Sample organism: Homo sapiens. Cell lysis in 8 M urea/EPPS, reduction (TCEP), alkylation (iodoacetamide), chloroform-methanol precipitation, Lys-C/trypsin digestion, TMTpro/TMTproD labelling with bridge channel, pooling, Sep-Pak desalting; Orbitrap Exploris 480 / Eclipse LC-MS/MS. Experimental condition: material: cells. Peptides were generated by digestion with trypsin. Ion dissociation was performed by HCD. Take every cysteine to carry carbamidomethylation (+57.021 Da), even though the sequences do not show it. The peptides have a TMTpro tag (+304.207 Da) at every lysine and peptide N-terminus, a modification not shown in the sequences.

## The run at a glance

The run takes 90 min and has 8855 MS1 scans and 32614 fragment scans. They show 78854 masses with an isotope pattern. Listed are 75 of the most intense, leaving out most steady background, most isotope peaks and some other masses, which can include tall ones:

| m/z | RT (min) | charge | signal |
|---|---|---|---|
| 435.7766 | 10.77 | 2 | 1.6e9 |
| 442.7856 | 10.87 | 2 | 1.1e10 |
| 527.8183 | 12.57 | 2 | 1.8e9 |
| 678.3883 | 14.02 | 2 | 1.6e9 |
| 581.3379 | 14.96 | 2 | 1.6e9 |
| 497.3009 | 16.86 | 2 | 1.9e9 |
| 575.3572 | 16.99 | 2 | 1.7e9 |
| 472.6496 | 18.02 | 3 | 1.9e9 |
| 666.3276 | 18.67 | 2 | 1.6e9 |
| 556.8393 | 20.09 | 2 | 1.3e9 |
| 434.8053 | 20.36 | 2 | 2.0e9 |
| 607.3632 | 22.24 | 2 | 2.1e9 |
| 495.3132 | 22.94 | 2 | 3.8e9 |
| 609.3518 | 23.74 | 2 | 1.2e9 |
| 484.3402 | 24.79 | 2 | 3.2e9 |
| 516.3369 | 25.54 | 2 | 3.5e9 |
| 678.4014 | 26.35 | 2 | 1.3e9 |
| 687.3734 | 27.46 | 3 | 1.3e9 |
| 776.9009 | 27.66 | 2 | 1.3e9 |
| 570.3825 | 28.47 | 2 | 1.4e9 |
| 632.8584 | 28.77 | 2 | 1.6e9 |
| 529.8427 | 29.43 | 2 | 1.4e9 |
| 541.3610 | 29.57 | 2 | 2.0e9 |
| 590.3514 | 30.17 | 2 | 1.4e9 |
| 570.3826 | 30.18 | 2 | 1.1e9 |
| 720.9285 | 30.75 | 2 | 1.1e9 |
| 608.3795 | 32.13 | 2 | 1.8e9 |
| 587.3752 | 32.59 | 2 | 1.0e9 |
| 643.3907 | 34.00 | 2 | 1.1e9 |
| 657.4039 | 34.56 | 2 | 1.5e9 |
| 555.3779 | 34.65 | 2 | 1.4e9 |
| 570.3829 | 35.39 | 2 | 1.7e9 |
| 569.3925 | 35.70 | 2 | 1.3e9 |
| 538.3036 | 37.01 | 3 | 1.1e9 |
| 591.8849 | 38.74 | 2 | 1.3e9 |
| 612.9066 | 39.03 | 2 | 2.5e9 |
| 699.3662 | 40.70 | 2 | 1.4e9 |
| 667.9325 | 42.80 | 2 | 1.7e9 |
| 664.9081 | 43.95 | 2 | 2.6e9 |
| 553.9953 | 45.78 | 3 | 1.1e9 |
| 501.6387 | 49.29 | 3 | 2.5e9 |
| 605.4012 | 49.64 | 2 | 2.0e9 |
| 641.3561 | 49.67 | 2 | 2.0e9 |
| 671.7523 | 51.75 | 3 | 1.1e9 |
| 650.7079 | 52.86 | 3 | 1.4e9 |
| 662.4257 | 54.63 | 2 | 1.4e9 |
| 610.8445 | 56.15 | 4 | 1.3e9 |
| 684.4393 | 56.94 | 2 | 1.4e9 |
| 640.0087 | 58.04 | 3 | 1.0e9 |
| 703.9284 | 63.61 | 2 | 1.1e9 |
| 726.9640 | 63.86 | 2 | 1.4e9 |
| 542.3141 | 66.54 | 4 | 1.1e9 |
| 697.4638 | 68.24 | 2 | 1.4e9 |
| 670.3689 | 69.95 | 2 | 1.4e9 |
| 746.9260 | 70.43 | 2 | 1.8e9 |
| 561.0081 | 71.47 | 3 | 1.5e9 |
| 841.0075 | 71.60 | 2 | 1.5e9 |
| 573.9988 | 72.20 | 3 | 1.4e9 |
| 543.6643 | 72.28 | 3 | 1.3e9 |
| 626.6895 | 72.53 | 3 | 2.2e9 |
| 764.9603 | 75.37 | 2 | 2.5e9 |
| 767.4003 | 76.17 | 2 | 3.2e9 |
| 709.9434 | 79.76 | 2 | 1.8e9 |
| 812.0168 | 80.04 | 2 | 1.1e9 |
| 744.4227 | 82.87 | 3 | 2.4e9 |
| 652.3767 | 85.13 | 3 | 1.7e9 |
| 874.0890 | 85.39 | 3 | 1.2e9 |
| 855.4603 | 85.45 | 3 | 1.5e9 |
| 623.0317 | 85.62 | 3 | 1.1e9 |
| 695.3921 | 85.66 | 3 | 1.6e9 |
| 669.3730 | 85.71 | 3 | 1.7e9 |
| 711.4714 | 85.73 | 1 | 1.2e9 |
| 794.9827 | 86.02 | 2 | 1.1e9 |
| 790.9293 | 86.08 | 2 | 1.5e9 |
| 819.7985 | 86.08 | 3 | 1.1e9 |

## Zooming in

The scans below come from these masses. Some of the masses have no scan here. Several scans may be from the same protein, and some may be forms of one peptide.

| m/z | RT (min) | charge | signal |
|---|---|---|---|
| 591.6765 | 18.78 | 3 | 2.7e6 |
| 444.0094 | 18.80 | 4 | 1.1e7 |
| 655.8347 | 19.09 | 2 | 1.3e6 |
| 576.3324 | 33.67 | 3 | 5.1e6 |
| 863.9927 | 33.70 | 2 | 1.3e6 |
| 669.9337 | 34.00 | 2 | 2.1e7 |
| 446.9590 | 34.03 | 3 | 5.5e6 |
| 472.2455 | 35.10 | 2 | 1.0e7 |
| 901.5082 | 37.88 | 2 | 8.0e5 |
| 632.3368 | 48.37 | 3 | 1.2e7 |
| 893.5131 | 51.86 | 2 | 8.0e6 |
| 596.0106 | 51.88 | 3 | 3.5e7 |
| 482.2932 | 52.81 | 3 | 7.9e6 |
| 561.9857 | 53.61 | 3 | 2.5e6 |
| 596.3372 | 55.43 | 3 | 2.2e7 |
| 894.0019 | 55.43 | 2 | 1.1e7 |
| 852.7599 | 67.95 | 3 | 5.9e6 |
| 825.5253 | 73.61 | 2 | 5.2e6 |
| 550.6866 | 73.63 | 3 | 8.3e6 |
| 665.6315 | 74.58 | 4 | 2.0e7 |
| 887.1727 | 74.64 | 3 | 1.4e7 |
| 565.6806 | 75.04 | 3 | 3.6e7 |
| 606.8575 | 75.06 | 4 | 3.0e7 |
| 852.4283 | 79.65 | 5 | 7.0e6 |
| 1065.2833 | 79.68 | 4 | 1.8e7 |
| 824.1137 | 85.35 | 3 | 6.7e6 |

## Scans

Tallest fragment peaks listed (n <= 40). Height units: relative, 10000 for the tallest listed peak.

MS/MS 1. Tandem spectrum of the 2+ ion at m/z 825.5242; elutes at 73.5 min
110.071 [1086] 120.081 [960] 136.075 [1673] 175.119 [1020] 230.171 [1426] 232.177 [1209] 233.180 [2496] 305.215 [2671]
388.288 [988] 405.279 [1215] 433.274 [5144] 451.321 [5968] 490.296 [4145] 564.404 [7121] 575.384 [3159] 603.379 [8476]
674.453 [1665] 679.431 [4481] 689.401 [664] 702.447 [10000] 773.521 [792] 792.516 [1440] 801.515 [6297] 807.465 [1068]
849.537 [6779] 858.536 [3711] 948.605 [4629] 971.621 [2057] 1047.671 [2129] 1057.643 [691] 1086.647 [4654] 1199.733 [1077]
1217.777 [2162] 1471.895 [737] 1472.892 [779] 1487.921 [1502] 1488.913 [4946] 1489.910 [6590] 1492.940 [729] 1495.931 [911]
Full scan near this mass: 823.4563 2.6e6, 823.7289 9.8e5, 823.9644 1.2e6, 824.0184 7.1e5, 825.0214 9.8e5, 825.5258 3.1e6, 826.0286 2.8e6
Peak annotations: 451.321 y1 +K, 564.404 y2 +L, 679.431 y3 +D, 792.516 y4 +I, 849.537 y5 +G, 948.605 y6 +V, 1047.671 y7 +V, 1217.777 y9 +GL, 433.274 b1 +Q, 490.296 b2 +G, 603.379 b3 +L, 702.447 b4 +V, 801.515 b5 +V, 858.536 b6 +G, 971.621 b7 +I, 1086.647 b8 +D, 1199.733 b9 +L, 405.279 a1, 575.384 a3, 674.453 a4, 773.521 a5, 305.215 tag ion
Best candidate: QGLVVGIDLK - 0.99
From: Ferroptosis suppressor protein 1 (AIFM2, Q9BRQ8)

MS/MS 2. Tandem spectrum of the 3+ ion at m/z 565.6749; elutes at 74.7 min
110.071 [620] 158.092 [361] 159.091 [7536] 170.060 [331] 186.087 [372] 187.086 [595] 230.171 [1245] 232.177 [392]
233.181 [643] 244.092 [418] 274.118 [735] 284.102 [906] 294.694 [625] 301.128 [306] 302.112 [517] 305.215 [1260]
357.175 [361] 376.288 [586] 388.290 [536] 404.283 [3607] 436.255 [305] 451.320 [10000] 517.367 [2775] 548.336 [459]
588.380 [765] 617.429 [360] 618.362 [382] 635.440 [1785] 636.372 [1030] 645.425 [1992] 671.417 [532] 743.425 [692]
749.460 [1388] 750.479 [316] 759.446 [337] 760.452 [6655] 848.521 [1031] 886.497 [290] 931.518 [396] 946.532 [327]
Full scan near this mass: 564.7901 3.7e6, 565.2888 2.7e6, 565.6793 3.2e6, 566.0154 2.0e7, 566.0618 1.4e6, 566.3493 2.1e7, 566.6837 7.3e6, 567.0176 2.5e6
Peak annotations: 451.320 y1 +K, 635.440 y3 +AL, 404.283 b1 +V, 517.367 b2 +L, 645.425 b3 +Q, 760.452 b4 +D, 946.532 b5 +W, 743.425 b4-NH3, 376.288 a1, 617.429 a3, 158.092 int(NA-CO), 186.087 int(NA), 244.092 int(QD), 274.118 int(DW-CO), 301.128 int(WN), 302.112 int(DW), 357.175 int(LQD), 159.091 immonium W, 305.215 tag ion
Best candidate: VLQDWNALK - 0.99
From: E3 ubiquitin-protein ligase UBR5 (UBR5, O95071)

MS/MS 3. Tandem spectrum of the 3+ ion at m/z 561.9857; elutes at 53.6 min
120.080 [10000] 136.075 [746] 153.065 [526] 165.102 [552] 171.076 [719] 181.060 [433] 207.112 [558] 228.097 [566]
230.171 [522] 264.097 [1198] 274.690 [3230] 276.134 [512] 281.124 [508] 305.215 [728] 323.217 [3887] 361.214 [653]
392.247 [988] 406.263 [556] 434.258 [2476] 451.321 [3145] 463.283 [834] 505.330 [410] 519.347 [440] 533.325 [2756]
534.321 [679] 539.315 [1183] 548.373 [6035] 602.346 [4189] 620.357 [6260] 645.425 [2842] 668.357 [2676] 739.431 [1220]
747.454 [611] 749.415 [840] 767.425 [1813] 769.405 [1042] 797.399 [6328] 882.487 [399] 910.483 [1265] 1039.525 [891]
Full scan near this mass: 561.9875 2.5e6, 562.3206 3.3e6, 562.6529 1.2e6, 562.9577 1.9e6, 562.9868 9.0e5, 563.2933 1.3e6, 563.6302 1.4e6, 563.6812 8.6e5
Peak annotations: 451.321 y1 +K, 548.373 y2 +P, 274.690 y2(2+), 645.425 y3 +P, 323.217 y3(2+), 392.247 b1 +S, 539.315 b2 +F, 668.357 b3 +E, 797.399 b4 +E, 910.483 b5 +L, 1039.525 b6 +E, 769.405 a4, 882.487 a5, 120.080 immonium F, 305.215 tag ion
Best candidate: SFEELEPPK - 0.99
From: Phosphorylase b kinase regulatory subunit beta (PHKB, Q93100)

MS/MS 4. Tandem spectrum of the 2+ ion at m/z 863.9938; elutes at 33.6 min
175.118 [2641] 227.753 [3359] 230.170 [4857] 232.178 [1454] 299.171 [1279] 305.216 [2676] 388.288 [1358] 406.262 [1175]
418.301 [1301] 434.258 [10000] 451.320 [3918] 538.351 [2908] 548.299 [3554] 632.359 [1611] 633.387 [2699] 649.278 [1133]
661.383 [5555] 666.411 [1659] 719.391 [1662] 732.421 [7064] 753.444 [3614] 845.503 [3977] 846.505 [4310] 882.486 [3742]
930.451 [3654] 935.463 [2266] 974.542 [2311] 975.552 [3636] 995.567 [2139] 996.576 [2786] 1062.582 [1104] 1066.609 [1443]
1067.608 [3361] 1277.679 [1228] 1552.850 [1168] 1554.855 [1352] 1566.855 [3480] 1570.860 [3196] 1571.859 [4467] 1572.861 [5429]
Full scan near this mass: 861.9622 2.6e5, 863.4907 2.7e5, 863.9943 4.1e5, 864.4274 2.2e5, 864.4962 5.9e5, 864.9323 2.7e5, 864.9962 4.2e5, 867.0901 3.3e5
Peak annotations: 451.320 y1 +K, 538.351 y2 +S, 666.411 y3 +Q, 753.444 y4 +S, 882.486 y5 +E, 995.567 y6 +I, 1066.609 y7 +A, 434.258 b1 +E, 548.299 b2 +N, 661.383 b3 +L, 732.421 b4 +A, 845.503 b5 +I, 974.542 b6 +E, 406.262 a1, 633.387 a3, 299.171 int(NLA), 305.216 tag ion, 846.505 b5 isotope
Best candidate: ENLAIESQSK - 0.99
From: Centromere protein U (CENPU, Q71F23)

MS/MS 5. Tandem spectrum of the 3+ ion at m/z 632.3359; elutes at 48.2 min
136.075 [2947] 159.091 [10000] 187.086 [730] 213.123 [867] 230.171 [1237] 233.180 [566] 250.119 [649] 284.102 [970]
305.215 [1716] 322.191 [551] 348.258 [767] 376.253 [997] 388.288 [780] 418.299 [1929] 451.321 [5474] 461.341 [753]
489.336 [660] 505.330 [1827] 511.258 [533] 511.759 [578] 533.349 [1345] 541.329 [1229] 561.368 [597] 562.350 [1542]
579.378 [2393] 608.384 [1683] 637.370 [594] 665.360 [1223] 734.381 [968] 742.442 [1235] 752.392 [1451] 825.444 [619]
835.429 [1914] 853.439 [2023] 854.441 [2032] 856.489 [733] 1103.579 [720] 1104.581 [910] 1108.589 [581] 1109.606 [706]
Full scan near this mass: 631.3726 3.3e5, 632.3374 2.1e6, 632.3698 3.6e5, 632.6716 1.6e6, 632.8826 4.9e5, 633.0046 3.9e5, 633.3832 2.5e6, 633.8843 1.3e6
Peak annotations: 451.321 y1 +K, 579.378 y2 +Q, 742.442 y3 +Y, 856.489 y4 +N, 418.299 b1 +L, 505.330 b2 +S, 665.360 b3 +C, 752.392 b4 +S, 853.439 b5 +T, 561.368 y2-H2O, 562.350 y2-NH3, 734.381 b4-H2O, 835.429 b5-H2O, 637.370 a3, 825.444 a5, 136.075 immonium Y, 159.091 immonium W, 305.215 tag ion, 854.441 b5 isotope
Best candidate: LSCSTWNYQK - 0.99
From: WD repeat-containing protein 36 (WDR36, Q8NI36)

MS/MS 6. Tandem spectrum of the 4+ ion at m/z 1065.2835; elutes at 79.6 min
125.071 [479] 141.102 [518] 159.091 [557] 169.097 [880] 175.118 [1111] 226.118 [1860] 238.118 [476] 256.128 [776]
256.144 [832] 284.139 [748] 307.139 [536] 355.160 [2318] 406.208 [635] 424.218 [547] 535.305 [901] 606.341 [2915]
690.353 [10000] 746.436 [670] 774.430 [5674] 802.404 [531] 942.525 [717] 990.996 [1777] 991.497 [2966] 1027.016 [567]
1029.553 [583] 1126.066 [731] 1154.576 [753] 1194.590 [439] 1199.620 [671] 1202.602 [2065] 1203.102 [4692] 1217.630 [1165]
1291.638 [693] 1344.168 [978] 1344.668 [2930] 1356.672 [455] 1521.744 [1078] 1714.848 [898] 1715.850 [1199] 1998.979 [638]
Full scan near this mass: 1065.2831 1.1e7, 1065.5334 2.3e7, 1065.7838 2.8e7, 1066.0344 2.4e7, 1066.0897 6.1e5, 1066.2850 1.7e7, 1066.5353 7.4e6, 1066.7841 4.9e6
Peak annotations: 175.118 y1 +R, 690.353 y6, 990.996 y18(2+), 1202.602 y23(2+), 1344.168 y25(2+) +PW, 535.305 b2 +TE, 606.341 b3 +A, 774.430 b5 +PA, 942.525 b7 +PA, 1029.553 b8 +S, 1217.630 b10 +ST, 1199.620 b10-H2O, 746.436 a5, 141.102 int(AP-CO), 169.097 int(AP), 226.118 int(PQ), 238.118 int(PAS-H2O), 256.128 int(PAS), 256.144 int(PW-CO), 284.139 int(PW), 355.160 int(PQE), 424.218 int(PAPAS), 159.091 immonium W, 991.497 y18(2+) isotope, 1203.102 y23(2+) isotope, 1344.668 y25(2+) isotope
Best candidate: TEAPAPASSTPQEPWPGPTAPSPTSRPPWAVDPAFAER - 0.90
From: PDZ and LIM domain protein 7 (PDLIM7, Q9NR12)

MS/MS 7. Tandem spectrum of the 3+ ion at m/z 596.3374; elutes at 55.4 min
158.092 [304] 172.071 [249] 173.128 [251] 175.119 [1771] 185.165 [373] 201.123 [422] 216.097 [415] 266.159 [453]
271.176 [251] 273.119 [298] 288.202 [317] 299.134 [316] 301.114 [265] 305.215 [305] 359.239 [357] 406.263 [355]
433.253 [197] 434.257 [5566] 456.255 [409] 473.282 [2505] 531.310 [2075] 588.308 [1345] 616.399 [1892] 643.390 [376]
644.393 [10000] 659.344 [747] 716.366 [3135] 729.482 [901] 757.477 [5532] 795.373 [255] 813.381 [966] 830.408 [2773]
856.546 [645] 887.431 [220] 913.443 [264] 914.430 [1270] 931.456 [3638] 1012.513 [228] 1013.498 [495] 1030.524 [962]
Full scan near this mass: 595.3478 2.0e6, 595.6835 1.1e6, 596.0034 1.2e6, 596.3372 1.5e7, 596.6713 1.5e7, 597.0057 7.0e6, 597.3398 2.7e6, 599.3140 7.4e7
Peak annotations: 175.119 y1 +R, 288.202 y2 +L, 359.239 y3 +A, 473.282 y4 +N, 588.308 y5 +D, 659.344 y6 +A, 716.366 y7 +G, 830.408 y8 +N, 931.456 y9 +T, 1030.524 y10 +V, 434.257 b1 +E, 531.310 b2 +P, 644.393 b3 +L, 757.477 b4 +L, 856.546 b5 +V, 158.092 y1-NH3, 271.176 y2-NH3, 456.255 y4-NH3, 813.381 y8-NH3, 913.443 y9-H2O, 914.430 y9-NH3, 1012.513 y10-H2O, 1013.498 y10-NH3, 406.263 a1, 616.399 a3, 729.482 a4, 172.071 int(NG), 173.128 int(VT-CO), 201.123 int(VT), 216.097 int(TN), 273.119 int(TNG), 301.114 int(ADN), 305.215 tag ion
Best candidate: EPLLVTNGADNALR - 0.99
From: WD repeat-containing protein 36 (WDR36, Q8NI36)

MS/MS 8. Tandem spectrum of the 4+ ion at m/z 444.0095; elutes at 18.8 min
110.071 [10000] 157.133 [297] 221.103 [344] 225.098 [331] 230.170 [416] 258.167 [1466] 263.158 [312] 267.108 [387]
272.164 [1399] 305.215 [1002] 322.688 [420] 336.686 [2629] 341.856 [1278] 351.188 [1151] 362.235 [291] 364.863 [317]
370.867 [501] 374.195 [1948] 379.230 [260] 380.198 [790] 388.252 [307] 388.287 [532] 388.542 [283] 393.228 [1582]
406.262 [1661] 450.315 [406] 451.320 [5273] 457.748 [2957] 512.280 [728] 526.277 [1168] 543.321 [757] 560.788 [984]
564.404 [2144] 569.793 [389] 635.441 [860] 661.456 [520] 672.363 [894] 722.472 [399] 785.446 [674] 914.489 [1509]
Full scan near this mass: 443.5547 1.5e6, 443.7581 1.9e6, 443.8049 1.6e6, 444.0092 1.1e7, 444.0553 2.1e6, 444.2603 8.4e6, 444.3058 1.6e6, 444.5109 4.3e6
Peak annotations: 451.320 y1 +K, 564.404 y2 +I, 635.441 y3 +A, 722.472 y4 +S, 406.262 b1 +T, 543.321 b2 +H, 272.164 b2(2+), 672.363 b3 +E, 336.686 b3(2+), 785.446 b4 +L, 393.228 b4(2+), 914.489 b5 +E, 457.748 b5(2+), 526.277 b6(2+) +H, 351.188 b6(3+), 569.793 b7(2+) +S, 380.198 b7(3+), 263.158 b2-H2O(2+), 560.788 b7-H2O(2+), 225.098 int(HS), 267.108 int(HE), 110.071 immonium H, 305.215 tag ion
Best candidate: THELEHSAIK - 0.99
From: Phosphorylase b kinase regulatory subunit beta (PHKB, Q93100)

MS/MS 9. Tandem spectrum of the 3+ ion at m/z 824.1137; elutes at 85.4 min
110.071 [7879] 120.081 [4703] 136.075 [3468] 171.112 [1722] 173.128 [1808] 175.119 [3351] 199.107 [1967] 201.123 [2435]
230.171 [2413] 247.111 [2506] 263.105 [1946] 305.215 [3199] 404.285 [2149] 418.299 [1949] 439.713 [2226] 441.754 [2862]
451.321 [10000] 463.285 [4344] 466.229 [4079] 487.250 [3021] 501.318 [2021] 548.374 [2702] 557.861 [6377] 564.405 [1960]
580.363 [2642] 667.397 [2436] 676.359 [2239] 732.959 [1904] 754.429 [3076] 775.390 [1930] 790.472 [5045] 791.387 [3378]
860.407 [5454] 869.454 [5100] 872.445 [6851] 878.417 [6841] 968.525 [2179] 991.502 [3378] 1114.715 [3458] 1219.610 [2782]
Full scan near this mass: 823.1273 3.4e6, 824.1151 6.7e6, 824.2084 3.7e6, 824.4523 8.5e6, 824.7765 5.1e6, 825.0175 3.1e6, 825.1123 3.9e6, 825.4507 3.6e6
Peak annotations: 451.321 y1 +K, 580.363 y2 +E, 667.397 y3 +S, 754.429 y4 +S, 869.454 y5 +D, 968.525 y6 +V, 676.359 b4, 791.387 b5 +D, 878.417 b6 +S, 991.502 b7 +I, 1219.610 b9 +LD, 860.407 b6-H2O, 305.215 tag ion
Best candidate: ENGADSILDLGLVDSSEK - 0.99
From: E3 ubiquitin-protein ligase UBR5 (UBR5, O95071)

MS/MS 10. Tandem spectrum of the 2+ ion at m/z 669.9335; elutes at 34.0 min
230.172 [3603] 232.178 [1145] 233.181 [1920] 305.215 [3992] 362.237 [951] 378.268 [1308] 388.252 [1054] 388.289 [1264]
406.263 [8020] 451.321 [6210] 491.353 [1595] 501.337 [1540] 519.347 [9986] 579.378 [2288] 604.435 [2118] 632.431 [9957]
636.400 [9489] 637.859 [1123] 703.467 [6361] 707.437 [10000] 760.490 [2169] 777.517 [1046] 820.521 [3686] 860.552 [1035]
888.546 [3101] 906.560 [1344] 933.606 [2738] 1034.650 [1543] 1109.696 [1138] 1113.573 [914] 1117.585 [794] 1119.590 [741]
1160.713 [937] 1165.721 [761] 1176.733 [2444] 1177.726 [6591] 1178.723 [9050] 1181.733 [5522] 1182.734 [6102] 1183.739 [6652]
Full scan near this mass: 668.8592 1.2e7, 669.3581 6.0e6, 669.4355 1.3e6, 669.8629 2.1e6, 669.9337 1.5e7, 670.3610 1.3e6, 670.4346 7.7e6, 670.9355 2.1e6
Peak annotations: 451.321 y1 +K, 579.378 y2 +Q, 636.400 y3 +G, 707.437 y4 +A, 820.521 y5 +I, 933.606 y6 +L, 406.263 b1 +T, 519.347 b2 +L, 632.431 b3 +I, 703.467 b4 +A, 760.490 b5 +G, 888.546 b6 +Q, 501.337 b2-H2O, 378.268 a1, 491.353 a2, 604.435 a3, 860.552 a6, 305.215 tag ion
Best candidate: TLIAGQK - 0.99
From: E3 ubiquitin-protein ligase UBR5 (UBR5, O95071)

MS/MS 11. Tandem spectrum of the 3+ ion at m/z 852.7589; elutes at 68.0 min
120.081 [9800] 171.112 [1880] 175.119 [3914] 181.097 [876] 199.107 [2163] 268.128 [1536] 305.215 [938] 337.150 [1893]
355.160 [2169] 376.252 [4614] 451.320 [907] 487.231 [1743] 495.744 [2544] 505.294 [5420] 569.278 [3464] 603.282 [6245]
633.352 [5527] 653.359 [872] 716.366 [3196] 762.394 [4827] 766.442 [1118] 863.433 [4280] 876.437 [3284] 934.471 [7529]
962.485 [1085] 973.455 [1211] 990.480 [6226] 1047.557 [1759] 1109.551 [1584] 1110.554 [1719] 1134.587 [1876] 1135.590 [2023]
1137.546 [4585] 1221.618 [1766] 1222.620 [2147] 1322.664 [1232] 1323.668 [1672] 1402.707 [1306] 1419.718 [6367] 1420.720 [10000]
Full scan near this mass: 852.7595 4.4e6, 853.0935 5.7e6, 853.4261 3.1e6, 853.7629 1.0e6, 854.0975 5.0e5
Peak annotations: 175.119 y1 +R, 603.282 y5, 716.366 y6 +L, 863.433 y7 +F, 934.471 y8 +A, 1047.557 y9 +I, 1134.587 y10 +S, 1221.618 y11 +S, 1322.664 y12 +T, 1419.718 y13 +P, 376.252 b1 +A, 505.294 b2 +E, 633.352 b3 +Q, 762.394 b4 +E, 876.437 b5 +N, 990.480 b6 +N, 1137.546 b7 +F, 973.455 b6-NH3, 962.485 a6, 1109.551 a7, 171.112 int(LG), 181.097 int(PT-H2O), 199.107 int(PT), 120.081 immonium F, 305.215 tag ion, 1110.554 a7 isotope, 1135.590 y10 isotope, 1222.620 y11 isotope, 1323.668 y12 isotope, 1420.720 y13 isotope
Best candidate: AEQENNFPTSSIAFLGQNER - 0.99
From: E3 ubiquitin-protein ligase UBR5 (UBR5, O95071)

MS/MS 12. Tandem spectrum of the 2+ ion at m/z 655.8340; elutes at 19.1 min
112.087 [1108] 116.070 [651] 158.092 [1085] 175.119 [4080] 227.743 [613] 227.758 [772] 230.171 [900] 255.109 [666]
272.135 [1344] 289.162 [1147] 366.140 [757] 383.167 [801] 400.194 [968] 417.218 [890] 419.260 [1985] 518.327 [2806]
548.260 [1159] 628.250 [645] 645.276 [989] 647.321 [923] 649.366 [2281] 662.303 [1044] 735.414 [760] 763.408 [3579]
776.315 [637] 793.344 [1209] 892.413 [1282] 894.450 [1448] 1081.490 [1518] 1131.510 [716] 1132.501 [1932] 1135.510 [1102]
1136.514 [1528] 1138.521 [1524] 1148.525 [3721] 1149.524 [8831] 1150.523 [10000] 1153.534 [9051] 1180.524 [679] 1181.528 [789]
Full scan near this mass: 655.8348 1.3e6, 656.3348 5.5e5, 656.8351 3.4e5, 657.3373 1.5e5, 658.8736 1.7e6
Peak annotations: 175.119 y1 +R, 289.162 y2 +N, 417.218 y3 +Q, 548.260 y4 +M, 662.303 y5 +N, 793.344 y6 +M, 892.413 y7 +V, 419.260 b1 +N, 518.327 b2 +V, 649.366 b3 +M, 763.408 b4 +N, 894.450 b5 +M, 158.092 y1-NH3, 272.135 y2-NH3, 400.194 y3-NH3, 645.276 y5-NH3, 776.315 y6-NH3, 735.414 a4, 647.321 prec-NH3(2+), 112.087 immonium R-NH3
Best candidate: NVMNMQNR - 0.99
From: E3 ubiquitin-protein ligase UBR5 (UBR5, O95071)

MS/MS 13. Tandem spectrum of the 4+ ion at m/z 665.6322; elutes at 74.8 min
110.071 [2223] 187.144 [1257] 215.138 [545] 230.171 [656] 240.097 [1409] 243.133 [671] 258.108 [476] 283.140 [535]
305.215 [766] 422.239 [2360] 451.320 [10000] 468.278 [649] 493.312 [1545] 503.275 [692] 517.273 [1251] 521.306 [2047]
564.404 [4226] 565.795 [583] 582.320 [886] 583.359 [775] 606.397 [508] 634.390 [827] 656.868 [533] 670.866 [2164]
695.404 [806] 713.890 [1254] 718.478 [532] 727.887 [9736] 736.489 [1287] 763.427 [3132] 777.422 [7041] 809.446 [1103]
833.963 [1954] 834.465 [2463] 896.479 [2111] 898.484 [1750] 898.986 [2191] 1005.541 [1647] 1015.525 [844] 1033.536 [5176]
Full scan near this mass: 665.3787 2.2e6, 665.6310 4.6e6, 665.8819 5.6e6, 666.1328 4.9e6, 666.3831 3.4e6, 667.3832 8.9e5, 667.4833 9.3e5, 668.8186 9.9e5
Peak annotations: 451.320 y1 +K, 564.404 y2 +I, 736.489 y4 +AT, 468.278 b1 +Y, 582.320 b2 +N, 695.404 b3 +L, 809.446 b4 +N, 896.479 b5 +S, 1033.536 b6 +H, 517.273 b6(2+), 565.795 b7(2+) +P, 670.866 b9(2+) +PL, 727.887 b10(2+) +N, 777.422 b11(2+) +V, 833.963 b12(2+) +L, 898.484 b13(2+) +E, 718.478 y4-H2O, 1015.525 b6-H2O, 1005.541 a6, 187.144 int(TI-CO), 215.138 int(TI), 240.097 int(EQ-H2O), 243.133 int(LE), 258.108 int(EQ), 422.239 int(PPLN), 521.306 int(PPLNV), 634.390 int(PPLNVL), 110.071 immonium H, 305.215 tag ion, 834.465 b12(2+) isotope, 898.986 b13(2+) isotope
Best candidate: YNLNSHPPLNVLEQATIK - 0.99
From: E3 ubiquitin-protein ligase UBR5 (UBR5, O95071)

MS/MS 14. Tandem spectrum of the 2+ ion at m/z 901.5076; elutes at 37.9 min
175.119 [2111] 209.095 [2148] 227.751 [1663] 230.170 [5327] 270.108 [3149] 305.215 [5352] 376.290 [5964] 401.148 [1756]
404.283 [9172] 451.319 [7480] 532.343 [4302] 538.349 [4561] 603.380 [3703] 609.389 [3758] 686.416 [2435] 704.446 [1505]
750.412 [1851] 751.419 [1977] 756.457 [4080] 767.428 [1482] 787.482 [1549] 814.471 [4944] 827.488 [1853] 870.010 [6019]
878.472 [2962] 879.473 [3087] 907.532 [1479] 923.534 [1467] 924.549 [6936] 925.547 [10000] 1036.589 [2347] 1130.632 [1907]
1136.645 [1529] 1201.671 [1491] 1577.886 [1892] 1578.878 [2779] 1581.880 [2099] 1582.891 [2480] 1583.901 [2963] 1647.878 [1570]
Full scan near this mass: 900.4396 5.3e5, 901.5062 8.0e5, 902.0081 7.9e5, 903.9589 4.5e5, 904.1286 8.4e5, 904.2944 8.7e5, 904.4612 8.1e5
Peak annotations: 451.319 y1 +K, 538.349 y2 +S, 609.389 y3 +A, 756.457 y4 +F, 827.488 y5 +A, 924.549 y6 +P, 404.283 b1 +V, 532.343 b2 +Q, 603.380 b3 +A, 750.412 b4 +M[Oxidation], 878.472 b5 +Q, 686.416 b4-CH4SO, 814.471 b5-CH4SO, 376.290 a1, 305.215 tag ion, 879.473 b5 isotope
Best candidate: VQAM[Oxidation]QPAFASK - 0.99
From: E3 ubiquitin-protein ligase UBR5 (UBR5, O95071)

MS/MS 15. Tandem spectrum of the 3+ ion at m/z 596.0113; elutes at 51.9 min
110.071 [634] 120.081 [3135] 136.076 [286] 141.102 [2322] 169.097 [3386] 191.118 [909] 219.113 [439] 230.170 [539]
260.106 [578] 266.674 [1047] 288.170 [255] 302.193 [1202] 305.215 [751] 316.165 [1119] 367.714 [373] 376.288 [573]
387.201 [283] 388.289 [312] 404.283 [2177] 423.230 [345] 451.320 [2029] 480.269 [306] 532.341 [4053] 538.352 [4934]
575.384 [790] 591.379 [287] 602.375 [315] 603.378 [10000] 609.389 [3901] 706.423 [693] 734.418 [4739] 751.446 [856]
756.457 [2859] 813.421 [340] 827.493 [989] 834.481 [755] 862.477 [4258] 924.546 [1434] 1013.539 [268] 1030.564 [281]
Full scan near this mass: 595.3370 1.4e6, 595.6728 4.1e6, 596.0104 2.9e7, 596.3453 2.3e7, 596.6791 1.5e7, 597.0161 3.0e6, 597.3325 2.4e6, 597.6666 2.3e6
Relative to scan 14, the neutral mass is about 15.99 Da lighter. The peaks in common include that scan's b2, b3, y1, y2, y3, y4, y5 and y6. Moved by the same mass: scan 14's b4 to 734.418, b5 to 862.477.
Peak annotations: 451.320 y1 +K, 538.352 y2 +S, 609.389 y3 +A, 756.457 y4 +F, 827.493 y5 +A, 924.546 y6 +P, 404.283 b1 +V, 532.341 b2 +Q, 603.378 b3 +A, 734.418 b4 +M, 862.477 b5 +Q, 1030.564 b7 +PA, 591.379 y3-H2O, 1013.539 b7-NH3, 376.288 a1, 575.384 a3, 706.423 a4, 834.481 a5, 141.102 int(PA-CO), 169.097 int(PA), 191.118 int(AF-CO), 219.113 int(AF), 260.106 int(MQ), 316.165 int(PAF), 387.201 int(PAFA), 120.081 immonium F, 305.215 tag ion
Best candidate: VQAMQPAFASK - 0.99
From: E3 ubiquitin-protein ligase UBR5 (UBR5, O95071)

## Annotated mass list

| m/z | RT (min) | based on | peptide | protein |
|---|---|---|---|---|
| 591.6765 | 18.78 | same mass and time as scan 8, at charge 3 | THELEHSAIK | PHKB |
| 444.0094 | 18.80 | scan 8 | THELEHSAIK | PHKB |
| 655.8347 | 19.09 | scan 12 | NVMNMQNR | UBR5 |
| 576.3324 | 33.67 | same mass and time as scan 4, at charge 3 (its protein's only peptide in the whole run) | ENLAIESQSK | CENPU (rests on one peptide) |
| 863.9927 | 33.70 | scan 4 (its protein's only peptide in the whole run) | ENLAIESQSK | CENPU (rests on one peptide) |
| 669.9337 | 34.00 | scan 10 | TLIAGQK | UBR5 |
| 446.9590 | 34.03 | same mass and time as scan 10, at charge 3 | TLIAGQK | UBR5 |
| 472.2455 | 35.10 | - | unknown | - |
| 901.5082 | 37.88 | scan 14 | VQAM[Oxidation]QPAFASK | UBR5 |
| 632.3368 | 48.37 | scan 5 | LSCSTWNYQK | WDR36 |
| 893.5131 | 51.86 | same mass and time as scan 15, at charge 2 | VQAMQPAFASK | UBR5 |
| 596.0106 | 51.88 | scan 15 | VQAMQPAFASK | UBR5 |
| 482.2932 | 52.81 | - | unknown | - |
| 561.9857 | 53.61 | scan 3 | SFEELEPPK | PHKB |
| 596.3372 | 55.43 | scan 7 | EPLLVTNGADNALR | WDR36 |
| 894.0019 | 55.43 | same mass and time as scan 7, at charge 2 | EPLLVTNGADNALR | WDR36 |
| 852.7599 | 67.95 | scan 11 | AEQENNFPTSSIAFLGQNER | UBR5 |
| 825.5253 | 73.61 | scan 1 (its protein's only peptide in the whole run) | QGLVVGIDLK | AIFM2 (rests on one peptide) |
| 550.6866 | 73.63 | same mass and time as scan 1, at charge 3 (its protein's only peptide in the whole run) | QGLVVGIDLK | AIFM2 (rests on one peptide) |
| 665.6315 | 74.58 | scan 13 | YNLNSHPPLNVLEQATIK | UBR5 |
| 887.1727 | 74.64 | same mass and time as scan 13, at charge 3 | YNLNSHPPLNVLEQATIK | UBR5 |
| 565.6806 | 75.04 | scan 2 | VLQDWNALK | UBR5 |
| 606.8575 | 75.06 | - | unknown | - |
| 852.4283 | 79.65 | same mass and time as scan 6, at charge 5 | TEAPAPASSTPQEPWPGPTAPSPTSRPPWAVDPAFAER | PDLIM7 |
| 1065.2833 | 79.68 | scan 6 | TEAPAPASSTPQEPWPGPTAPSPTSRPPWAVDPAFAER | PDLIM7 |
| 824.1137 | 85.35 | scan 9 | ENGADSILDLGLVDSSEK | UBR5 |

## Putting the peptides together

- Scans 2, 9, 10, 11, 12, 13, 14 and 15: 7 peptides of E3 ubiquitin-protein ligase UBR5 (UBR5, O95071). These scans cover residues 32-49, 778-797, 1242-1248, 1332-1340, 2110-2117, 2405-2415 and 2455-2472 of its 2799 residues.
- Scans 3 and 8: 2 peptides of Phosphorylase b kinase regulatory subunit beta (PHKB, Q93100). These scans cover residues 111-120 and 684-692 of its 1093 residues.
- Scans 5 and 7: 2 peptides of WD repeat-containing protein 36 (WDR36, Q8NI36). These scans cover residues 289-302 and 412-421 of its 895 residues.